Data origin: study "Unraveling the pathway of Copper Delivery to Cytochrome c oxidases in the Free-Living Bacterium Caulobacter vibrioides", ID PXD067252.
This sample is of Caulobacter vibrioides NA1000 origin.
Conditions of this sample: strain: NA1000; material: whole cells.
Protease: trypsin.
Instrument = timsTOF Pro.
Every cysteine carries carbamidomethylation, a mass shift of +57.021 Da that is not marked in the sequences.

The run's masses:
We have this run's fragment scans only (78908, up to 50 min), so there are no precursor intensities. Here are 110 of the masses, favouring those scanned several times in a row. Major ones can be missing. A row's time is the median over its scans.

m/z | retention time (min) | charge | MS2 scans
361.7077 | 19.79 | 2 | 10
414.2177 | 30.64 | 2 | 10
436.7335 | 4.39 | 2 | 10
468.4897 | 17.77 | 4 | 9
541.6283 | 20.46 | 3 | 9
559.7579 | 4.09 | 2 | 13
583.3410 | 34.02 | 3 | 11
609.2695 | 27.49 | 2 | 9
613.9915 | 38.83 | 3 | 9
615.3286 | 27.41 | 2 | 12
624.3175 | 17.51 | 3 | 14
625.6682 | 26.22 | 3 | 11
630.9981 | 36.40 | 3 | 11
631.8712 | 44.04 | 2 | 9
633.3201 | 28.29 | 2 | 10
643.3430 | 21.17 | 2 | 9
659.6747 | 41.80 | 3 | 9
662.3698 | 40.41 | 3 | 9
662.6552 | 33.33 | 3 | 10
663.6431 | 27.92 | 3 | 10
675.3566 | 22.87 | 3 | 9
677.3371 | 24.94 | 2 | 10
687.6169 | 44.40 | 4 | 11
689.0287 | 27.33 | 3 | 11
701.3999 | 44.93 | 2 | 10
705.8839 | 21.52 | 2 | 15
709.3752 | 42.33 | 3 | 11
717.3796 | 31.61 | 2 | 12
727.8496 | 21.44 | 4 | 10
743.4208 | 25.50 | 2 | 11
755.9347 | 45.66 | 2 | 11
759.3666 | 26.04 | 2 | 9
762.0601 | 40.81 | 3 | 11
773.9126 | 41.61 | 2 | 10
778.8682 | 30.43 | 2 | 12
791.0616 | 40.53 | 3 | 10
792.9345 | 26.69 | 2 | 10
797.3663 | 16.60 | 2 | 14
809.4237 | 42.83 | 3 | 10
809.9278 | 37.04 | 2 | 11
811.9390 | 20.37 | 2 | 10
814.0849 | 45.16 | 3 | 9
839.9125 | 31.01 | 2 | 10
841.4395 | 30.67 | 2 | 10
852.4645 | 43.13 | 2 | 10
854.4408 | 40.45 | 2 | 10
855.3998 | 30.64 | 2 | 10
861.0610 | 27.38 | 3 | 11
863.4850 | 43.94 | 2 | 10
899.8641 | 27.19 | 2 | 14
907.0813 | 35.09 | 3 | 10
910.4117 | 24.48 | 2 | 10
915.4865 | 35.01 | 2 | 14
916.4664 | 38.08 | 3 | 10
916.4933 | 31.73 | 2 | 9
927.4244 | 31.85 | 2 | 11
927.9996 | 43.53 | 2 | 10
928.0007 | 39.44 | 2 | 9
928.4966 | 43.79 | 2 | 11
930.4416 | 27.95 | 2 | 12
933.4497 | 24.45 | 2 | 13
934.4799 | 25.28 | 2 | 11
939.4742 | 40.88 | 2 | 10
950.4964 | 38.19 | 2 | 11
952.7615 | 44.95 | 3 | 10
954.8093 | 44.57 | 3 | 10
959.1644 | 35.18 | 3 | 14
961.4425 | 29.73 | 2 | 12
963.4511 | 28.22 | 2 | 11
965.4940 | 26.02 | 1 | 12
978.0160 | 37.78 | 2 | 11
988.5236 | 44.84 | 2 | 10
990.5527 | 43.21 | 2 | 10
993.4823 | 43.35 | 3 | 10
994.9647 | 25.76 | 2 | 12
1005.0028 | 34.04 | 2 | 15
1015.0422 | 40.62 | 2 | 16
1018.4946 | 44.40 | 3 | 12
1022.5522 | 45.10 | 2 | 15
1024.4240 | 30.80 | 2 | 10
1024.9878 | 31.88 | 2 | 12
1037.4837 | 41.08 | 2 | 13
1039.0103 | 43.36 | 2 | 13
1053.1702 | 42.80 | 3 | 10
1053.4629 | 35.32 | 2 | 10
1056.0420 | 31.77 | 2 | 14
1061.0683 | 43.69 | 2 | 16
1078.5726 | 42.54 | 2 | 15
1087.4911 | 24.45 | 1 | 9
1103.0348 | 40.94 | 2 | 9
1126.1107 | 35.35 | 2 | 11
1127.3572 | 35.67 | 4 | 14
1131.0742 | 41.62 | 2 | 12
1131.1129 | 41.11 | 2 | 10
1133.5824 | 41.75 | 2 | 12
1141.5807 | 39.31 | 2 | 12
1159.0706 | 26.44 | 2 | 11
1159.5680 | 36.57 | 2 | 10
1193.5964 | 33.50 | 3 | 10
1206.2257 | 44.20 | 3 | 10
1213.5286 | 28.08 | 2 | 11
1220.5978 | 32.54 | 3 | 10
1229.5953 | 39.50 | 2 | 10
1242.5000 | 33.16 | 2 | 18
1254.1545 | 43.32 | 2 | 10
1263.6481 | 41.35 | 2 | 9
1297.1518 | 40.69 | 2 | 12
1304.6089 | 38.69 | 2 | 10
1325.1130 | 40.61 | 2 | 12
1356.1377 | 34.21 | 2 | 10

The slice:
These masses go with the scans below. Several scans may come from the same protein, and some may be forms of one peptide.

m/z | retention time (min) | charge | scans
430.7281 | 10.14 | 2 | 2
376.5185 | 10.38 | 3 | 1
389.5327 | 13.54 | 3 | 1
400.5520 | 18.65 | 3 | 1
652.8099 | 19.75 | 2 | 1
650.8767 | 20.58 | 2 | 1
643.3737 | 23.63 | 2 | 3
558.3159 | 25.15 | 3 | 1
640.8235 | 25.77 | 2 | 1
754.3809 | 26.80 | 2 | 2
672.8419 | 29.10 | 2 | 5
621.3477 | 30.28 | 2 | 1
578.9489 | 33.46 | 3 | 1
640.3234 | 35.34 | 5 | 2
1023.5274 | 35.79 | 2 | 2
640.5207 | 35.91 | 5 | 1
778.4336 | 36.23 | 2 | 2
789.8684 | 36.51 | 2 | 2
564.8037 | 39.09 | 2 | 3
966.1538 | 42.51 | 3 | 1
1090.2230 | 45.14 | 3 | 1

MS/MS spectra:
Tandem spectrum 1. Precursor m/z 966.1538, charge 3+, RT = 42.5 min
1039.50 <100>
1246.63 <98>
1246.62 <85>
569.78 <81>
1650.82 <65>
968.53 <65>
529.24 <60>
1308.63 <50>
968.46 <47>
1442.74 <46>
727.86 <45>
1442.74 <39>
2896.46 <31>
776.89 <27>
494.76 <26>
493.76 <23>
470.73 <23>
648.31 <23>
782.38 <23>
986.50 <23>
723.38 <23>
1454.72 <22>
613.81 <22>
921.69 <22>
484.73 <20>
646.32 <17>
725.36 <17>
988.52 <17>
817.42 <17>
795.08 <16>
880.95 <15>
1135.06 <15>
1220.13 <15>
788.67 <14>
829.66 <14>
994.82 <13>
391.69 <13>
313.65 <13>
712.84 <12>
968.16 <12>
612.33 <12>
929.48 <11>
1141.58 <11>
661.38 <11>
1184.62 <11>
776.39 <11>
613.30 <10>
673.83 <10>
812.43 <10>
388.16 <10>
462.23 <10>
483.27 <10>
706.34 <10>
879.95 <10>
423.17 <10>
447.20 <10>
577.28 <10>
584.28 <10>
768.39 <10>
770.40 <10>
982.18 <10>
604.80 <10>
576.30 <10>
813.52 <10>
Hits:
1. RDDAAPVGWAVSTQPVPYPAAVAAMEAR (0.99)
From: Octanoyltransferase (lipB, Q9A6B8)
Fragment assignments: 577.28 -> y5; 648.31 -> y6 +A; 986.50 -> y10; 493.76 -> y10(2+); 1246.63 -> y12 +PY; 1442.74 -> y14 +PV; 879.95 -> y17(2+) +STQ; 929.48 -> y18(2+) +V; 1184.62 -> y23(2+); 1220.13 -> y24(2+) +A; 529.24 -> b5; 313.65 -> b6(2+) +P; 725.36 -> b7 +V; 782.38 -> b8 +G; 391.69 -> b8(2+); 968.46 -> b9 +W; 484.73 -> b9(2+); 1039.50 -> b10 +A; 569.78 -> b11(2+) +V; 613.30 -> b12(2+) +S; 1454.72 -> b14 +TQ; 727.86 -> b14(2+); 776.39 -> b15(2+) +P; 1650.82 -> b16 +V; 1308.63 -> b13-18; 2896.46 -> precursor

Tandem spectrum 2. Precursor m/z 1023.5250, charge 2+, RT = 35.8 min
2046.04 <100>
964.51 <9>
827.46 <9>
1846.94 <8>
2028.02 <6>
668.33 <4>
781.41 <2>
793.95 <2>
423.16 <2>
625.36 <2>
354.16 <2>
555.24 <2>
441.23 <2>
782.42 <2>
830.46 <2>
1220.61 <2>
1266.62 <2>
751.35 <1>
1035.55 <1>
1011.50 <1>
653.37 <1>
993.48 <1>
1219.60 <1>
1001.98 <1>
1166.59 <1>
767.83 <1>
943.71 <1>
Hits:
1. AGAPEEILTEAHPHIGTFR (0.90)
From: FAD-dependent dehydrogenase (CCNA_01490, A0A0H3C7H0)
Fragment assignments: 827.46 -> y7; 964.51 -> y8 +H; 1035.55 -> y9 +A; 1846.94 -> y16; 555.24 -> b6; 668.33 -> b7 +I; 781.41 -> b8 +L; 1011.50 -> b10 +TE; 1219.60 -> b12 +AH; 993.48 -> b10-18; 2046.04 -> precursor

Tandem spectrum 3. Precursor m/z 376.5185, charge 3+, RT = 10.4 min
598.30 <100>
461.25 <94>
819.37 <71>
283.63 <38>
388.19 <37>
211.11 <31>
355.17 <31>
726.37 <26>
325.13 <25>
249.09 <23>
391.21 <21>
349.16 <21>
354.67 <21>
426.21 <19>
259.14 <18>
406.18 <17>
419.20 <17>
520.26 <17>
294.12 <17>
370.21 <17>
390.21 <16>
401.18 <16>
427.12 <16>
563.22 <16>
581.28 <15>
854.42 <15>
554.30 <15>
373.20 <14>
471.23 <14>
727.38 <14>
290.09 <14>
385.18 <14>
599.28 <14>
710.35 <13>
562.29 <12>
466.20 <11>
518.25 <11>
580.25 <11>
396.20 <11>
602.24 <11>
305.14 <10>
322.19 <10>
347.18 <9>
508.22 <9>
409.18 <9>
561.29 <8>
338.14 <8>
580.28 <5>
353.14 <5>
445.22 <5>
Hits:
1. CLQQHANTR (0.99)
From: Uncharacterized protein (CCNA_01186, A0A0H3C8V0)
Fragment assignments: 390.21 -> y3 +NTR; 461.25 -> y4 +A; 598.30 -> y5 +H; 726.37 -> y6 +Q; 854.42 -> y7 +Q; 259.14 -> y2-17; 581.28 -> y5-17; 354.67 -> y6-18(2+); 355.17 -> y6-17(2+); 419.20 -> y7-17(2+); 370.21 -> int. LQQ

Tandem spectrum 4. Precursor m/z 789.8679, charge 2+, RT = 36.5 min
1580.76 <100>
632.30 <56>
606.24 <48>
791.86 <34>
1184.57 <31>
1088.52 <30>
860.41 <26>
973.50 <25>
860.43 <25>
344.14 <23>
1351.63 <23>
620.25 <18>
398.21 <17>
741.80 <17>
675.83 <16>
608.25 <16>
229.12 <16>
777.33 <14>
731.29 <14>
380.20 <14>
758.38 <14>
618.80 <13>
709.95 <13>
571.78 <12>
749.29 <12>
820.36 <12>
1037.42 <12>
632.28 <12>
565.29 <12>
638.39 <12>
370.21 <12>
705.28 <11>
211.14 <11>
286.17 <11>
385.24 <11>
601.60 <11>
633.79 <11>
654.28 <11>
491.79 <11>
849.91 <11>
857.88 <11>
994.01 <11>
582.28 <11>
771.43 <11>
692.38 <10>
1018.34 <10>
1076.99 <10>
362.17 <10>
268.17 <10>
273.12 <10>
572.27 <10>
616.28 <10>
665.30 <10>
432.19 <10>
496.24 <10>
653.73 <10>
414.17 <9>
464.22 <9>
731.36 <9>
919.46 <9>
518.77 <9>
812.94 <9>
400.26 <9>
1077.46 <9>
Hits:
1. VEDFDIEVGEDGVR (0.99)
From: FAD-dependent dehydrogenase (CCNA_01490, A0A0H3C7H0)
Fragment assignments: 632.30 -> y6; 731.36 -> y7 +V; 860.41 -> y8 +E; 973.50 -> y9 +I; 1088.52 -> y10 +D; 229.12 -> b2 +VE; 344.14 -> b3 +D; 606.24 -> b5 +FD

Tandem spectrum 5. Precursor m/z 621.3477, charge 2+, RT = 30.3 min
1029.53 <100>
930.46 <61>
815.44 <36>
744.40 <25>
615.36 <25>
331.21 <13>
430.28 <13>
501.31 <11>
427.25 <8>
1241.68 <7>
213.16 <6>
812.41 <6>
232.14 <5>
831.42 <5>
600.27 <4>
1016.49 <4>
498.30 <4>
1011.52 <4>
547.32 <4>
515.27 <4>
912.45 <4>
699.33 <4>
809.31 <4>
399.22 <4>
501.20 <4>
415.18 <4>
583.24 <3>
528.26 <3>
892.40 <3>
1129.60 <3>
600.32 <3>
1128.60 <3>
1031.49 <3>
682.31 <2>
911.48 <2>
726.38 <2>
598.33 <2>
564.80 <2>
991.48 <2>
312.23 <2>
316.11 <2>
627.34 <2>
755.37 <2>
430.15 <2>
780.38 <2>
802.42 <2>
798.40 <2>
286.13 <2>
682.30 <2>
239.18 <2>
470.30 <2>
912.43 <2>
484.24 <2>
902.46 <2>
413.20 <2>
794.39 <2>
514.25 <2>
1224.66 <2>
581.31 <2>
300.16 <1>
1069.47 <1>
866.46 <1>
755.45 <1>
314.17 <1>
Hits:
1. IVVDAENAVVGR (0.99)
From: Large ribosomal subunit protein uL13 (rplM, A0A0H3C7X8)
Fragment assignments: 232.14 -> y2 +GR; 331.21 -> y3 +V; 430.28 -> y4 +V; 501.31 -> y5 +A; 615.36 -> y6 +N; 744.40 -> y7 +E; 815.44 -> y8 +A; 930.46 -> y9 +D; 1029.53 -> y10 +V; 515.27 -> y10(2+); 1128.60 -> y11 +V; 564.80 -> y11(2+); 213.16 -> b2 +IV; 312.23 -> b3 +V; 427.25 -> b4 +D; 498.30 -> b5 +A; 627.34 -> b6 +E; 812.41 -> b8 +NA; 911.48 -> b9 +V; 598.33 -> y6-17; 726.38 -> y7-18; 798.40 -> y8-17; 399.22 -> y8-18(2+); 912.45 -> y9-18; 1011.52 -> y10-18; 794.39 -> b8-18; 470.30 -> a5; 316.11 -> int. DAE; 430.15 -> int. DAEN; 1129.60 -> y11 13C

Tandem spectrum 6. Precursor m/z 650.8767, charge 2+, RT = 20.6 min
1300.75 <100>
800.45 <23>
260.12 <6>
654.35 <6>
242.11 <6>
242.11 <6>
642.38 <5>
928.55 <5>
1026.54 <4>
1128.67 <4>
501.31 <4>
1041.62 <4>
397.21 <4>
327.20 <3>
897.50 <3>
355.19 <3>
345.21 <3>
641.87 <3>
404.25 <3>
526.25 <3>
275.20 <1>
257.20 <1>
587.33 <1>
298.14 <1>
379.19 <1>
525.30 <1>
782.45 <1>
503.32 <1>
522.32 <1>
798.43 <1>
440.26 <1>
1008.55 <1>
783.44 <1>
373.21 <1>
Hits:
1. TASLKPAEVEKK (0.99)
From: Large ribosomal subunit protein uL13 (rplM, A0A0H3C7X8)
Fragment assignments: 275.20 -> y2 +KK; 404.25 -> y3 +E; 503.32 -> y4 +V; 800.45 -> y7 +PAE; 928.55 -> y8 +K; 1041.62 -> y9 +L; 1128.67 -> y10 +S; 260.12 -> b3 +TAS; 373.21 -> b4 +L; 501.31 -> b5 +K; 798.43 -> b8 +PAE; 897.50 -> b9 +V; 1026.54 -> b10 +E; 257.20 -> y2-18; 782.45 -> y7-18; 783.44 -> y7-17; 242.11 -> b3-18; 355.19 -> b4-18; 440.26 -> b9-18(2+); 1008.55 -> b10-18; 345.21 -> a4; 641.87 -> precursor-18(2+); 642.38 -> precursor-17(2+); 1300.75 -> precursor; 298.14 -> int. PAE; 397.21 -> int. PAEV; 526.25 -> int. PAEVE; 654.35 -> int. PAEVEK

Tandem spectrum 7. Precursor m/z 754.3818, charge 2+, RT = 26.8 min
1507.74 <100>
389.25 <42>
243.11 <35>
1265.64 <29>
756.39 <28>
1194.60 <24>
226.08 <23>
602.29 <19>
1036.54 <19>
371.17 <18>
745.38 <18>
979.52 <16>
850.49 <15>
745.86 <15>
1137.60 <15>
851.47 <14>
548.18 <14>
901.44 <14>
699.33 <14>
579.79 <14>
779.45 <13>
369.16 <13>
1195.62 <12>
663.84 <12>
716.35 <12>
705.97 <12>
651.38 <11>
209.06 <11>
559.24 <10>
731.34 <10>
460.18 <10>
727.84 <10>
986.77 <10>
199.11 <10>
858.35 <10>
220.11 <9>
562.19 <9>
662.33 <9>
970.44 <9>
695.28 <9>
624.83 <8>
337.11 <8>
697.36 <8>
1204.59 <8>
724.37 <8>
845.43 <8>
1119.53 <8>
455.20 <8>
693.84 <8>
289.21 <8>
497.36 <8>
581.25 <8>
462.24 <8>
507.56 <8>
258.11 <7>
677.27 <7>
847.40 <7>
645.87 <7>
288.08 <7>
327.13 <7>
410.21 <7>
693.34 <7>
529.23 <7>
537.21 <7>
Hits:
1. NQAGTGEAQYVTIR (0.99)
From: TonB-dependent receptor (CCNA_00598, A0A0H3C5U6)
Fragment assignments: 389.25 -> y3 +TIR; 651.38 -> y5 +YV; 779.45 -> y6 +Q; 850.49 -> y7 +A; 979.52 -> y8 +E; 1036.54 -> y9 +G; 1137.60 -> y10 +T; 1194.60 -> y11 +G; 1265.64 -> y12 +A; 697.36 -> y13(2+) +Q; 243.11 -> b2 +NQ; 371.17 -> b4 +AG; 529.23 -> b6 +TG; 1119.53 -> b11; 226.08 -> b2-17; 745.38 -> precursor-18(2+); 745.86 -> precursor-17(2+); 1507.74 -> precursor; 258.11 -> int. GEA; 462.24 -> int. AQYV

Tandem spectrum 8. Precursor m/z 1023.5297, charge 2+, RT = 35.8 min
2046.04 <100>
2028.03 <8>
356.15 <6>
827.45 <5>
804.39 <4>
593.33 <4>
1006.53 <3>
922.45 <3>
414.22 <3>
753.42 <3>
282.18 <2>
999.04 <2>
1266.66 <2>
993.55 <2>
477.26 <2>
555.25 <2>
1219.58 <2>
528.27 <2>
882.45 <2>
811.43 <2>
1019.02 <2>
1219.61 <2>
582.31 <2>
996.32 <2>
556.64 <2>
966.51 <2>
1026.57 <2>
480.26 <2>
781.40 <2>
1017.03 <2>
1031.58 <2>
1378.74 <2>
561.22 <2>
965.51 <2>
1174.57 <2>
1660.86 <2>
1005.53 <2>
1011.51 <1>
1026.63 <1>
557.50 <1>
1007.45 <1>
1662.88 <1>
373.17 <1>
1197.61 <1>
The same precursor as scan 2 and at about the same time. Shared peaks include that scan's b6, b8, b10, b12 and y7.
Hits:
1. AGAPEEILTEAHPHIGTFR (0.90)
From: FAD-dependent dehydrogenase (CCNA_01490, A0A0H3C7H0)
Fragment assignments: 480.26 -> y4; 593.33 -> y5 +I; 827.45 -> y7 +PH; 1378.74 -> y12; 555.25 -> b6; 781.40 -> b8 +IL; 882.45 -> b9 +T; 1011.51 -> b10 +E; 1219.61 -> b12 +AH; 753.42 -> a8; 2046.04 -> precursor

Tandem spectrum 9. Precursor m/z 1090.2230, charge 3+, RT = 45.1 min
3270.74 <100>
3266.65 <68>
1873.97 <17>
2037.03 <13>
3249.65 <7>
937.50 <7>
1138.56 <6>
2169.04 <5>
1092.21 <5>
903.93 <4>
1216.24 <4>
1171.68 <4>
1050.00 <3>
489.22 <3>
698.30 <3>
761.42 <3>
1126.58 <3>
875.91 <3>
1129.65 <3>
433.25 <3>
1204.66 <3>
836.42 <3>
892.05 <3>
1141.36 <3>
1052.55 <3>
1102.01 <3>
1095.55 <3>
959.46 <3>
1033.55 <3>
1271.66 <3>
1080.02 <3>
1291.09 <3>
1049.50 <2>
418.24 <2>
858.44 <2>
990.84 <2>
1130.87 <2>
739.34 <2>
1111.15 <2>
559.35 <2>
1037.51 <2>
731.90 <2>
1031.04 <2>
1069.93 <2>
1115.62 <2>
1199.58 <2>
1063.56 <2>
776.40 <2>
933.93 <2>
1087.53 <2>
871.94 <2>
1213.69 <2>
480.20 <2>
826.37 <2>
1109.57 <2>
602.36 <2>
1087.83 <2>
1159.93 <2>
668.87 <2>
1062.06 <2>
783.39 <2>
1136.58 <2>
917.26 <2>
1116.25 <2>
Hits:
1. GKDFQSLNTAGLYPAGEGAGYAGGILSAAVDGIK (0.60)
From: FAD-dependent dehydrogenase (CCNA_01490, A0A0H3C7H0), if the peptide is right
Fragment assignments: 602.36 -> y6; 1171.68 -> y13; 731.90 -> y16(2+) +AGY; 1873.97 -> y21; 937.50 -> y21(2+); 2037.03 -> y22 +Y; 776.40 -> b7; 1049.50 -> b21(2+); 2169.04 -> b22 +A; 1095.55 -> y24-17(2+); 959.46 -> b20-17(2+); 1050.00 -> b21(2+) 13C

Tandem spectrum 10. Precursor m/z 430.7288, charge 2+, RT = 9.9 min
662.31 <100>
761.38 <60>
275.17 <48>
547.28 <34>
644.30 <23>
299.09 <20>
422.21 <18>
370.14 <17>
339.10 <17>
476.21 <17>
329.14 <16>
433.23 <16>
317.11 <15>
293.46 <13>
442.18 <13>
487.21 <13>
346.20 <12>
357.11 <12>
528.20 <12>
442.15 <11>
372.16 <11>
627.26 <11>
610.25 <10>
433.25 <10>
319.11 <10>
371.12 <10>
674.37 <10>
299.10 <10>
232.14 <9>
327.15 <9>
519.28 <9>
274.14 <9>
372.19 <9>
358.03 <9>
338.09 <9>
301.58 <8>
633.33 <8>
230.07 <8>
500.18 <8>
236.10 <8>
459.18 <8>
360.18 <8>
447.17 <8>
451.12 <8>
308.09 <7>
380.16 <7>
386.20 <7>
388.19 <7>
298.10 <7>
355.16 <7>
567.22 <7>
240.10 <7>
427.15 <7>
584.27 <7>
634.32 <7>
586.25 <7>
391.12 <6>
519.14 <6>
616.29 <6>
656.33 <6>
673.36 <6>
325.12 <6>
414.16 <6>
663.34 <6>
Hits:
1. VVDNSAAGK (0.99)
From: Uncharacterized protein (CCNA_01186, A0A0H3C8V0)
Fragment assignments: 275.17 -> y3 +AGK; 346.20 -> y4 +A; 433.25 -> y5 +S; 547.28 -> y6 +N; 662.31 -> y7 +D; 761.38 -> y8 +V; 644.30 -> y7-18; 372.19 -> y8-18(2+); 422.21 -> precursor-17(2+); 317.11 -> int. DNS; 329.14 -> int. VDN

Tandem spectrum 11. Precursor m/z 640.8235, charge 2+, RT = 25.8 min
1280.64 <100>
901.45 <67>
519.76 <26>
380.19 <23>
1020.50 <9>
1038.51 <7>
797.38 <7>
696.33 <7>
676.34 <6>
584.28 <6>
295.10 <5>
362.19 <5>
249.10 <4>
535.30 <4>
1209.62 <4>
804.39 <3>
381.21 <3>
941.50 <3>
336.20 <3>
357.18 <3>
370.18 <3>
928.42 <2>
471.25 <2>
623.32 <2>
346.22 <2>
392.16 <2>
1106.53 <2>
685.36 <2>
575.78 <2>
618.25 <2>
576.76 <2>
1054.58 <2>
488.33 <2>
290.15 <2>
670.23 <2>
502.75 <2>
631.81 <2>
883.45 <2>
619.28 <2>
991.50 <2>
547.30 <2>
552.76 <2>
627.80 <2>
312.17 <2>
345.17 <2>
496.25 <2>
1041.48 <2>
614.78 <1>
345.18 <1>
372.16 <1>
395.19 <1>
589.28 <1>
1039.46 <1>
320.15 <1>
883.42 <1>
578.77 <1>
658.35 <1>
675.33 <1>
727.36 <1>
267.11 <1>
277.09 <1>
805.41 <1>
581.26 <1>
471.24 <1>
Hits:
1. IEHPQSWIDR (0.99)
From: FAD-dependent dehydrogenase (CCNA_01490, A0A0H3C7H0)
Fragment assignments: 290.15 -> y2 +DR; 676.34 -> y5 +SWI; 804.39 -> y6 +Q; 901.45 -> y7 +P; 1038.51 -> y8 +H; 519.76 -> y8(2+); 584.28 -> y9(2+) +E; 380.19 -> b3 +IEH; 991.50 -> b8; 496.25 -> b8(2+); 1106.53 -> b9 +D; 883.45 -> y7-18; 1020.50 -> y8-18; 575.78 -> y9-17(2+); 362.19 -> b3-18; 631.81 -> precursor-18(2+); 1280.64 -> precursor; 267.11 -> int. EH

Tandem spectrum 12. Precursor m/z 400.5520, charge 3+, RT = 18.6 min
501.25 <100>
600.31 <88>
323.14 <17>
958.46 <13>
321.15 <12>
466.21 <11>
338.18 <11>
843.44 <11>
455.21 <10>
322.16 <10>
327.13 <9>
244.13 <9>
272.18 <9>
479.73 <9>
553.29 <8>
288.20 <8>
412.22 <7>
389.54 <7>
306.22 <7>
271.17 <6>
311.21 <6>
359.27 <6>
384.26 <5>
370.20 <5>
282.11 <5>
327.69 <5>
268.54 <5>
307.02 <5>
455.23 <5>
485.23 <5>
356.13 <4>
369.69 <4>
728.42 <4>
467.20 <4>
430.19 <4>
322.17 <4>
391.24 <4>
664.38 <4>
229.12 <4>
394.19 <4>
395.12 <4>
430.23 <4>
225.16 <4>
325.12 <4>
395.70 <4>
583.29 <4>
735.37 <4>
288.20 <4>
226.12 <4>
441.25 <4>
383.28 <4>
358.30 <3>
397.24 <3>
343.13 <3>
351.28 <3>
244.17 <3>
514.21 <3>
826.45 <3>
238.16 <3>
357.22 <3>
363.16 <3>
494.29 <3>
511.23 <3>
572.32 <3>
Hits:
1. KLDDKVYYR (0.99)
From: Large ribosomal subunit protein uL13 (rplM, A0A0H3C7X8)
Fragment assignments: 338.18 -> y2 +YR; 501.25 -> y3 +Y; 600.31 -> y4 +V; 843.44 -> y6 +DK; 958.46 -> y7 +D; 479.73 -> y7(2+); 357.22 -> b3 +KLD; 321.15 -> y2-17; 583.29 -> y4-17; 225.16 -> b2-17; 455.21 -> b4-17; 244.13 -> int. DK; 327.13 -> int. YY

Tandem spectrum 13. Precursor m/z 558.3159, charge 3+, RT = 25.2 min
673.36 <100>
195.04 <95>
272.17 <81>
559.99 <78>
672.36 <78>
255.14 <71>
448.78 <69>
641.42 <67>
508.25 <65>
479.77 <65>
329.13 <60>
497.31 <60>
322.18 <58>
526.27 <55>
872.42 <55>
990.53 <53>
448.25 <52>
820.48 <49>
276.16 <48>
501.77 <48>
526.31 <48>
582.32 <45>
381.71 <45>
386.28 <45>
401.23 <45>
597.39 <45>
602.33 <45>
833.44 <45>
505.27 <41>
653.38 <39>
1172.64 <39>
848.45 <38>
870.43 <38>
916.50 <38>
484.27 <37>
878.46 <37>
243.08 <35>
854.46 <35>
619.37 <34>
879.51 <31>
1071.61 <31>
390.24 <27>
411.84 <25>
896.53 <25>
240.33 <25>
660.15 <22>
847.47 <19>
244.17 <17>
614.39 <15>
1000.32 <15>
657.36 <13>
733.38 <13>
Hits:
1. MQKITASLKPAEVEK (0.90)
From: Large ribosomal subunit protein uL13 (rplM, A0A0H3C7X8)
Fragment assignments: 276.16 -> y2 +EK; 672.36 -> y6; 1071.61 -> y10; 1172.64 -> y11 +T; 602.33 -> b5; 673.36 -> b6 +A; 243.08 -> b2-17

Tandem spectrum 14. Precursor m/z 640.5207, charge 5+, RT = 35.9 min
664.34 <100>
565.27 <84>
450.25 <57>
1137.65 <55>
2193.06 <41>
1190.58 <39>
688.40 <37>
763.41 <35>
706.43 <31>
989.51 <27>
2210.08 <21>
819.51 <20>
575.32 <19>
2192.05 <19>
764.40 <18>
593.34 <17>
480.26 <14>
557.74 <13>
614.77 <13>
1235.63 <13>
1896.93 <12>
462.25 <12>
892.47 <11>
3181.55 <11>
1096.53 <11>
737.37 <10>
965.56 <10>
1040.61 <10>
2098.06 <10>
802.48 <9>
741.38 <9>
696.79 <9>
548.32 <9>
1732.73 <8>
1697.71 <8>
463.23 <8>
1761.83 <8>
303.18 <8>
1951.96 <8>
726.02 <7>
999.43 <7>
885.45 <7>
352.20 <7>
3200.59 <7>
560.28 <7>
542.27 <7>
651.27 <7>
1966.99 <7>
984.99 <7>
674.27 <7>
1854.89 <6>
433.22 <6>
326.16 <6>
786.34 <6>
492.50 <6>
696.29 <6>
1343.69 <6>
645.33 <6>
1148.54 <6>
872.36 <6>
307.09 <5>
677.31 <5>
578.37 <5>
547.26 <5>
Hits:
1. QLTHLLIYNN[+0.9840]GEHPHQAQNPEVVDFAGR (0.55)
2. QLTHLLIYN[+0.9840]NGEHPHQAQNPEVVDFAGR (0.10)
3. QLTHLLIYNNGEHPHQAQ[+0.9840]NPEVVDFAGR (0.10)
4. QLTHLLIYNNGEHPHQAQN[+0.9840]PEVVDFAGR (0.10)
The site of the modification is ambiguous.
From: Large ribosomal subunit protein uL13 (rplM, A0A0H3C7X8), if the peptide is right
Fragment assignments (top candidate): 303.18 -> y3 +AGR; 450.25 -> y4 +F; 565.27 -> y5 +D; 664.34 -> y6 +V; 763.41 -> y7 +V; 892.47 -> y8 +E; 989.51 -> y9 +P; 480.26 -> b4; 593.34 -> b5 +L; 706.43 -> b6 +L; 819.51 -> b7 +I; 1896.93 -> b16; 2210.08 -> b19 +AQN; 737.37 -> b19(3+); 433.22 -> y4-17; 547.26 -> y5-18; 462.25 -> b4-18; 463.23 -> b4-17; 802.48 -> b7-17; 965.56 -> b8-17; 2192.05 -> b19-18; 2193.06 -> b19-17; 1096.53 -> b19-18(2+)

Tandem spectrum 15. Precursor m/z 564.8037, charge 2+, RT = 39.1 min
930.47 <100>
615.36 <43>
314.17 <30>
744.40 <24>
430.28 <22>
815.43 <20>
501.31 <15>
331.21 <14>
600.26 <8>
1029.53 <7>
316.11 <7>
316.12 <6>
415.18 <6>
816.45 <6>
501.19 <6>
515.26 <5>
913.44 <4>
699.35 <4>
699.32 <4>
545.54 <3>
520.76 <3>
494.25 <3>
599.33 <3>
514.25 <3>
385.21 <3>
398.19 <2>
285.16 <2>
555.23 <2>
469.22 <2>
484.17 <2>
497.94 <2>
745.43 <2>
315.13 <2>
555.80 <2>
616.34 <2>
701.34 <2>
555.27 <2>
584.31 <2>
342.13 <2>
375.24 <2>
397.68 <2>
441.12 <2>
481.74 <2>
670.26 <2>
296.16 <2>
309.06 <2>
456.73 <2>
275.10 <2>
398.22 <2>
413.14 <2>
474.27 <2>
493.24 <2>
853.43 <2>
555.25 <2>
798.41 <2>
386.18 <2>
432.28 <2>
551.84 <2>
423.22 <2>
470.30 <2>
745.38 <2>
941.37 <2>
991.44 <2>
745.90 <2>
Compared with scan 5, the neutral mass is about 113.09 Da lighter. Recurring here: scan 5's y4, y5, y6, y7, y8, y9, y10 and y10(2+). Moved by the same mass: that scan's b4 to 314.17 (b3 here), b5 to 385.21 (b4 here), b6 to 514.25 (b5 here), b8 to 699.32 (b7 here).
Hits:
1. VVDAENAVVGR (0.99)
From: Large ribosomal subunit protein uL13 (rplM, A0A0H3C7X8)
Fragment assignments: 331.21 -> y3 +VGR; 430.28 -> y4 +V; 501.31 -> y5 +A; 615.36 -> y6 +N; 744.40 -> y7 +E; 815.43 -> y8 +A; 930.47 -> y9 +D; 1029.53 -> y10 +V; 515.26 -> y10(2+); 314.17 -> b3 +VVD; 385.21 -> b4 +A; 514.25 -> b5 +E; 699.32 -> b7 +NA; 798.41 -> b8 +V; 913.44 -> y9-17; 456.73 -> y9-18(2+); 296.16 -> b3-18; 555.80 -> precursor-18(2+); 285.16 -> int. NAV; 315.13 -> int. AEN; 316.12 -> int. DAE; 415.18 -> int. VDAE

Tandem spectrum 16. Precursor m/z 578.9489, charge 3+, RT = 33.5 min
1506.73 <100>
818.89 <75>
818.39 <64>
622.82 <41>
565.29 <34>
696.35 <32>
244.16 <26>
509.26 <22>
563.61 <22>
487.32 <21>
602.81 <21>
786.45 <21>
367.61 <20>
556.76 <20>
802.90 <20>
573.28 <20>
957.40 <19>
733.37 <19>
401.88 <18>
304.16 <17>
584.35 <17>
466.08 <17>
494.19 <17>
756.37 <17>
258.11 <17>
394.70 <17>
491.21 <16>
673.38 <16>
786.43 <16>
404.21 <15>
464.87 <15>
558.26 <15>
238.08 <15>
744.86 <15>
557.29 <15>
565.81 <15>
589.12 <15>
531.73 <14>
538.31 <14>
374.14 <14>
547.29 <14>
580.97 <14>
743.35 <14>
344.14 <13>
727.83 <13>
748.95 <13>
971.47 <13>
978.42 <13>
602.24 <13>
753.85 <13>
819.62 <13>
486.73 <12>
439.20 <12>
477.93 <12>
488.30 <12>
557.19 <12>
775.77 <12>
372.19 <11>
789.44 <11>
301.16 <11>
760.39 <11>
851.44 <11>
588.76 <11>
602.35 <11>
Hits:
1. VEDFDIEVGEDGVRR (0.99)
From: FAD-dependent dehydrogenase (CCNA_01490, A0A0H3C7H0)
Fragment assignments: 487.32 -> y4; 244.16 -> y4(2+); 602.35 -> y5 +D; 394.70 -> y7(2+) +GE; 565.29 -> y10(2+) +IEV; 622.82 -> y11(2+) +D; 696.35 -> y12(2+) +F; 1506.73 -> y13 +D; 753.85 -> y13(2+); 818.39 -> y14(2+) +E; 344.14 -> b3 +VED; 491.21 -> b4 +F; 744.86 -> y13-18(2+); 573.28 -> precursor-17(3+); 818.89 -> y14(2+) 13C

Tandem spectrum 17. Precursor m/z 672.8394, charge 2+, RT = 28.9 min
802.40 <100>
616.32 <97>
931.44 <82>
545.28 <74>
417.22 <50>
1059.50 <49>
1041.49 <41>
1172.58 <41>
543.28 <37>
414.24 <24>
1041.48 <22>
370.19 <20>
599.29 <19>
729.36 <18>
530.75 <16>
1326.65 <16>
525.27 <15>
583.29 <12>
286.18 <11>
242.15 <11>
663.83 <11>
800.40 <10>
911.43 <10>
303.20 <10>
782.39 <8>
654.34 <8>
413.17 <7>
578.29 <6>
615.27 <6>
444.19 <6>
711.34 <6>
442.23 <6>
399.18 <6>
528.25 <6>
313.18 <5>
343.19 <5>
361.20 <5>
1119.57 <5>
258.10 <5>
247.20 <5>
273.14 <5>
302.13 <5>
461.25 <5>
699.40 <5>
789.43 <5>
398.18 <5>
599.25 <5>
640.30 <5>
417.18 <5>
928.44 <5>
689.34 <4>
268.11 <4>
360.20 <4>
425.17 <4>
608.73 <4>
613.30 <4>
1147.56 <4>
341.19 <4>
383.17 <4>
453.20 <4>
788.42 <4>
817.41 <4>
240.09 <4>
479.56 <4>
Hits:
1. TALQEWAQGQGR (0.99)
From: Ribonuclease 3 (rnc, B8H627)
Fragment assignments: 360.20 -> y3 +QGR; 417.22 -> y4 +G; 545.28 -> y5 +Q; 616.32 -> y6 +A; 802.40 -> y7 +W; 931.44 -> y8 +E; 1059.50 -> y9 +Q; 1172.58 -> y10 +L; 286.18 -> b3 +TAL; 414.24 -> b4 +Q; 543.28 -> b5 +E; 729.36 -> b6 +W; 800.40 -> b7 +A; 928.44 -> b8 +Q; 528.25 -> y5-17; 599.29 -> y6-17; 1041.49 -> y9-18; 613.30 -> y11-18(2+); 525.27 -> b5-18; 711.34 -> b6-18; 782.39 -> b7-18; 911.43 -> b8-17; 663.83 -> precursor-18(2+); 242.15 -> int. LQ; 442.23 -> int. ALQE; 444.19 -> int. QEW

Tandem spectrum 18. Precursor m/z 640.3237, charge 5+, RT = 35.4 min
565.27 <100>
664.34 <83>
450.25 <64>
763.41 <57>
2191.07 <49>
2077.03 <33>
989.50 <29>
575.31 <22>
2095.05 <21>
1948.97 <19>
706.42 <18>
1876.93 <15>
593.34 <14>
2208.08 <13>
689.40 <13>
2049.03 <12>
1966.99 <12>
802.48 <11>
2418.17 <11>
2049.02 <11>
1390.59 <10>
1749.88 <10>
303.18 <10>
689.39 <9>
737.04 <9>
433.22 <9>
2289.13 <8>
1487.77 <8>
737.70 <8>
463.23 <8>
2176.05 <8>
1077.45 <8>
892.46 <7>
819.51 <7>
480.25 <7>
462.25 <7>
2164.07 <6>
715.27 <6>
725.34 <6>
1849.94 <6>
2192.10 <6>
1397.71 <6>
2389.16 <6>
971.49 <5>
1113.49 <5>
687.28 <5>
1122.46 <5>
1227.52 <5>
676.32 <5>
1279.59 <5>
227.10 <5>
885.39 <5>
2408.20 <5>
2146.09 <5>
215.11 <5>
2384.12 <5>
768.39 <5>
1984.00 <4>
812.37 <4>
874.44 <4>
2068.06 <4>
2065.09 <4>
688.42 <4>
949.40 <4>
Hits:
1. QLTHLLIYNNGEHPHQAQNPEVVDFAGR (0.90)
From: Large ribosomal subunit protein uL13 (rplM, A0A0H3C7X8)
Fragment assignments: 303.18 -> y3 +AGR; 450.25 -> y4 +F; 565.27 -> y5 +D; 664.34 -> y6 +V; 763.41 -> y7 +V; 892.46 -> y8 +E; 989.50 -> y9 +P; 480.25 -> b4; 593.34 -> b5 +L; 706.42 -> b6 +L; 819.51 -> b7 +I; 1966.99 -> b17; 2095.05 -> b18 +Q; 737.04 -> b19(3+) +N; 215.11 -> y2-17; 433.22 -> y4-17; 874.44 -> y8-18; 971.49 -> y9-18; 462.25 -> b4-18; 463.23 -> b4-17; 688.42 -> b6-18; 689.40 -> b6-17; 802.48 -> b7-17; 1749.88 -> b15-18; 1948.97 -> b17-18; 2077.03 -> b18-18; 2191.07 -> b19-18; 2418.17 -> b21-17; 227.10 -> int. PE

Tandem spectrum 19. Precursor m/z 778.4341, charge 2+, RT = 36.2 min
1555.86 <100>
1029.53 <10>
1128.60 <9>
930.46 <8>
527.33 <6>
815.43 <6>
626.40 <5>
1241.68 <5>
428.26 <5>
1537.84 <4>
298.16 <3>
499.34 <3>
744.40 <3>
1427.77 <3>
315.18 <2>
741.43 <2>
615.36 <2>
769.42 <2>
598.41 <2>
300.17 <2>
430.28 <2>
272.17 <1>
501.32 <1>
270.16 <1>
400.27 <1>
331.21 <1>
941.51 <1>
Compared with scan 5, the neutral mass is about 314.17 Da heavier. Shared peaks include that scan's y4, y5, y6, y7, y8, y9, y10 and y11. Shifted by that mass: scan 5's b2 to 527.33 (b4 here), b3 to 626.40 (b5 here), b4 to 741.43 (b6 here), b6 to 941.51 (b8 here).
Hits:
1. KWIVVDAENAVVGR (0.99)
From: Large ribosomal subunit protein uL13 (rplM, A0A0H3C7X8)
Fragment assignments: 331.21 -> y3 +VGR; 430.28 -> y4 +V; 501.32 -> y5 +A; 615.36 -> y6 +N; 744.40 -> y7 +E; 815.43 -> y8 +A; 930.46 -> y9 +D; 1029.53 -> y10 +V; 1128.60 -> y11 +V; 1241.68 -> y12 +I; 1427.77 -> y13 +W; 315.18 -> b2 +KW; 428.26 -> b3 +I; 527.33 -> b4 +V; 626.40 -> b5 +V; 741.43 -> b6 +D; 941.51 -> b8 +AE; 298.16 -> b2-17; 400.27 -> a3; 499.34 -> a4; 598.41 -> a5; 769.42 -> precursor-18(2+); 1555.86 -> precursor; 300.17 -> int. WI

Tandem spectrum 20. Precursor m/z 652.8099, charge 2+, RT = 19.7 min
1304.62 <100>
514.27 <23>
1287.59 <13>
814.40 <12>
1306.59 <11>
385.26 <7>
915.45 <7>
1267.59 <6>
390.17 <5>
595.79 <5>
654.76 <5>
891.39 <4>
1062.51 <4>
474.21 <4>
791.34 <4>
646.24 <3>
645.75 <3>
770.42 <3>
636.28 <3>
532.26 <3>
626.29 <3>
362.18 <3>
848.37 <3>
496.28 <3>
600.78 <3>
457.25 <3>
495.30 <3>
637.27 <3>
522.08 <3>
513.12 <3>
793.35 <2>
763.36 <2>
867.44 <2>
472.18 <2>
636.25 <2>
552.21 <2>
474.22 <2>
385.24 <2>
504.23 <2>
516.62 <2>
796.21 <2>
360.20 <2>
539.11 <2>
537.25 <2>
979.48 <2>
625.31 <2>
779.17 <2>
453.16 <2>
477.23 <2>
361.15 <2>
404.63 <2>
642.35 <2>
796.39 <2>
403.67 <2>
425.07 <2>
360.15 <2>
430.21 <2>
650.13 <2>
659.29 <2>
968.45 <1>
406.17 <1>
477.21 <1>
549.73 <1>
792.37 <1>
Hits:
1. GGQFTYHGPGQR (0.99)
From: Octanoyltransferase (lipB, Q9A6B8)
Fragment assignments: 360.20 -> y3 +GQR; 457.25 -> y4 +P; 514.27 -> y5 +G; 814.40 -> y7 +YH; 915.45 -> y8 +T; 1062.51 -> y9 +F; 595.79 -> y10(2+) +Q; 390.17 -> b4; 791.34 -> b7 +TYH; 848.37 -> b8 +G; 474.21 -> b5-17; 636.28 -> b6-18; 637.27 -> b6-17; 362.18 -> a4; 763.36 -> a7; 1304.62 -> precursor

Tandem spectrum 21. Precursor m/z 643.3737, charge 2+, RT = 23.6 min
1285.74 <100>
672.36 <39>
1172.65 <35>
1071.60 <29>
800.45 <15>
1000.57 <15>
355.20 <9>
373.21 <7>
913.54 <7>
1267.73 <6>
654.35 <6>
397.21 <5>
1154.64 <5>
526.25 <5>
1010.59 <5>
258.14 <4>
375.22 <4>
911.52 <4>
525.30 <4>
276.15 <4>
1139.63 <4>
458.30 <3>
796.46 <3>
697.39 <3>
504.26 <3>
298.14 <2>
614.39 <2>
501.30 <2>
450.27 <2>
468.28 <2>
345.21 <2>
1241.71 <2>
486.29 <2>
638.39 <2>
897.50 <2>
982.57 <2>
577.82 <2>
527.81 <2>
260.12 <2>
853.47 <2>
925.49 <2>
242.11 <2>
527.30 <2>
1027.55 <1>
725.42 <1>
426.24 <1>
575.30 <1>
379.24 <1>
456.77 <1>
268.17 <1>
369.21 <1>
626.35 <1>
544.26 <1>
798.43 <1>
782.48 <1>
Compared with scan 13, this peptide measures about 387.19 Da lighter. Shared peaks include scan 13's y2, y6, y10 and y11.
Hits:
1. ITASLKPAEVEK (0.99)
From: Large ribosomal subunit protein uL13 (rplM, A0A0H3C7X8)
Fragment assignments: 276.15 -> y2 +EK; 375.22 -> y3 +V; 504.26 -> y4 +E; 575.30 -> y5 +A; 672.36 -> y6 +P; 800.45 -> y7 +K; 913.54 -> y8 +L; 1000.57 -> y9 +S; 1071.60 -> y10 +A; 1172.65 -> y11 +T; 373.21 -> b4; 486.29 -> b5 +L; 614.39 -> b6 +K; 782.48 -> b8 +PA; 911.52 -> b9 +E; 1010.59 -> b10 +V; 1139.63 -> b11 +E; 258.14 -> y2-18; 654.35 -> y6-18; 982.57 -> y9-18; 527.30 -> y10-18(2+); 1154.64 -> y11-18; 577.82 -> y11-18(2+); 268.17 -> b3-18; 355.20 -> b4-18; 468.28 -> b5-18; 345.21 -> a4; 458.30 -> a5; 1285.74 -> precursor; 242.11 -> int. TAS-18; 260.12 -> int. TAS; 298.14 -> int. PAE; 397.21 -> int. PAEV; 426.24 -> int. KPAE; 526.25 -> int. PAEVE; 527.81 -> y10-18(2+) 13C

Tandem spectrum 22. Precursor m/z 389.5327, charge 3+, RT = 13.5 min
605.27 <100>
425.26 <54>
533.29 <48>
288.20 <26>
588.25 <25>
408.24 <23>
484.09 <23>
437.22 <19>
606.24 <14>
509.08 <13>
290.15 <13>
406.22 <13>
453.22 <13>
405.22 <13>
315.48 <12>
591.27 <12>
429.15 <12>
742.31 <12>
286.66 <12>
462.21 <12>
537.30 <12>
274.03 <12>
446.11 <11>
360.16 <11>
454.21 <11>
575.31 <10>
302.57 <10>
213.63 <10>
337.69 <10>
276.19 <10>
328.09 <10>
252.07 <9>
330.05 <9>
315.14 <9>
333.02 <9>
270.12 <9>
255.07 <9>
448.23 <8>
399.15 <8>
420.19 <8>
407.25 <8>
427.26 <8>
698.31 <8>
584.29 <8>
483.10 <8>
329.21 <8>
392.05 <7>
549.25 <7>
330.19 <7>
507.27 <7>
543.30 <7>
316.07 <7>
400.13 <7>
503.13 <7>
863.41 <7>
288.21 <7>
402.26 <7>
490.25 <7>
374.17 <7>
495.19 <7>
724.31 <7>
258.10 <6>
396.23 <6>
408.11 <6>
Hits:
1. RFEGDHHLR (0.95)
From: FAD-dependent dehydrogenase (CCNA_01490, A0A0H3C7H0)
Fragment assignments: 288.21 -> y2 +LR; 425.26 -> y3 +H; 863.41 -> y7; 605.27 -> b5; 742.31 -> b6 +H; 407.25 -> y3-18; 408.24 -> y3-17; 588.25 -> b5-17; 724.31 -> b6-18; 276.19 -> a2; 405.22 -> a3

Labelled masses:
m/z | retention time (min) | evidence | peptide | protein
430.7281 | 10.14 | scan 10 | VVDNSAAGK | Uncharacterized protein (A0A0H3C8V0)
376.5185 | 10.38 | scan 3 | CLQQHANTR | Uncharacterized protein (A0A0H3C8V0)
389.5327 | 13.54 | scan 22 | RFEGDHHLR | FAD-dependent dehydrogenase (A0A0H3C7H0)
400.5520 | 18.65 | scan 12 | KLDDKVYYR | rplM
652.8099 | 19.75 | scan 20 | GGQFTYHGPGQR | lipB
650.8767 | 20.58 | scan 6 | TASLKPAEVEKK | rplM
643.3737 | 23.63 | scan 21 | ITASLKPAEVEK | rplM
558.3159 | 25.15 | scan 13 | MQKITASLKPAEVEK | rplM
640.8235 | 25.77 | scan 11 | IEHPQSWIDR | FAD-dependent dehydrogenase (A0A0H3C7H0)
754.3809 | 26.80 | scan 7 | NQAGTGEAQYVTIR | TonB-dependent receptor (A0A0H3C5U6)
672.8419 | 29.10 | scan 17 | TALQEWAQGQGR | rnc
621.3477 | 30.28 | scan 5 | IVVDAENAVVGR | rplM
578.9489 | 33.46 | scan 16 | VEDFDIEVGEDGVRR | FAD-dependent dehydrogenase (A0A0H3C7H0)
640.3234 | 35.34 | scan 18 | QLTHLLIYNNGEHPHQAQNPEVVDFAGR | rplM
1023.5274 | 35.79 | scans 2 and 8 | AGAPEEILTEAHPHIGTFR | FAD-dependent dehydrogenase (A0A0H3C7H0)
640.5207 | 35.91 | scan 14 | QLTHLLIYNN[+0.9840]GEHPHQAQNPEVVDFAGR (uncertain) | rplM, if the peptide is right
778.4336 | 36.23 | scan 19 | KWIVVDAENAVVGR | rplM
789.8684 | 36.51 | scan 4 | VEDFDIEVGEDGVR | FAD-dependent dehydrogenase (A0A0H3C7H0)
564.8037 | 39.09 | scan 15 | VVDAENAVVGR | rplM
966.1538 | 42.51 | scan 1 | RDDAAPVGWAVSTQPVPYPAAVAAMEAR | lipB
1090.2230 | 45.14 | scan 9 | GKDFQSLNTAGLYPAGEGAGYAGGILSAAVDGIK (uncertain) | FAD-dependent dehydrogenase (A0A0H3C7H0), if the peptide is right

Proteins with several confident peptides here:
- Scans 1 and 20: 2 peptides of Octanoyltransferase (lipB, Q9A6B8). These scans cover residues 3-30 and 77-88 of its 226 residues.
- Scans 2, 4, 8, 11, 16 and 22: 5 peptides of FAD-dependent dehydrogenase (CCNA_01490, A0A0H3C7H0). These scans cover residues 70-78, 190-208, 233-247 and 297-306 of its 546 residues. Scan 9 may belong here too.
- Scans 3 and 10: 2 peptides of Uncharacterized protein (CCNA_01186, A0A0H3C8V0). These scans cover residues 34-42 and 63-71 of its 103 residues.
- Scans 5, 6, 12, 13, 15, 18, 19 and 21: 8 peptides of Large ribosomal subunit protein uL13 (rplM, A0A0H3C7X8). These scans cover residues 1-29, 70-78 and 122-149 of its 157 residues. Scan 14 may belong here too.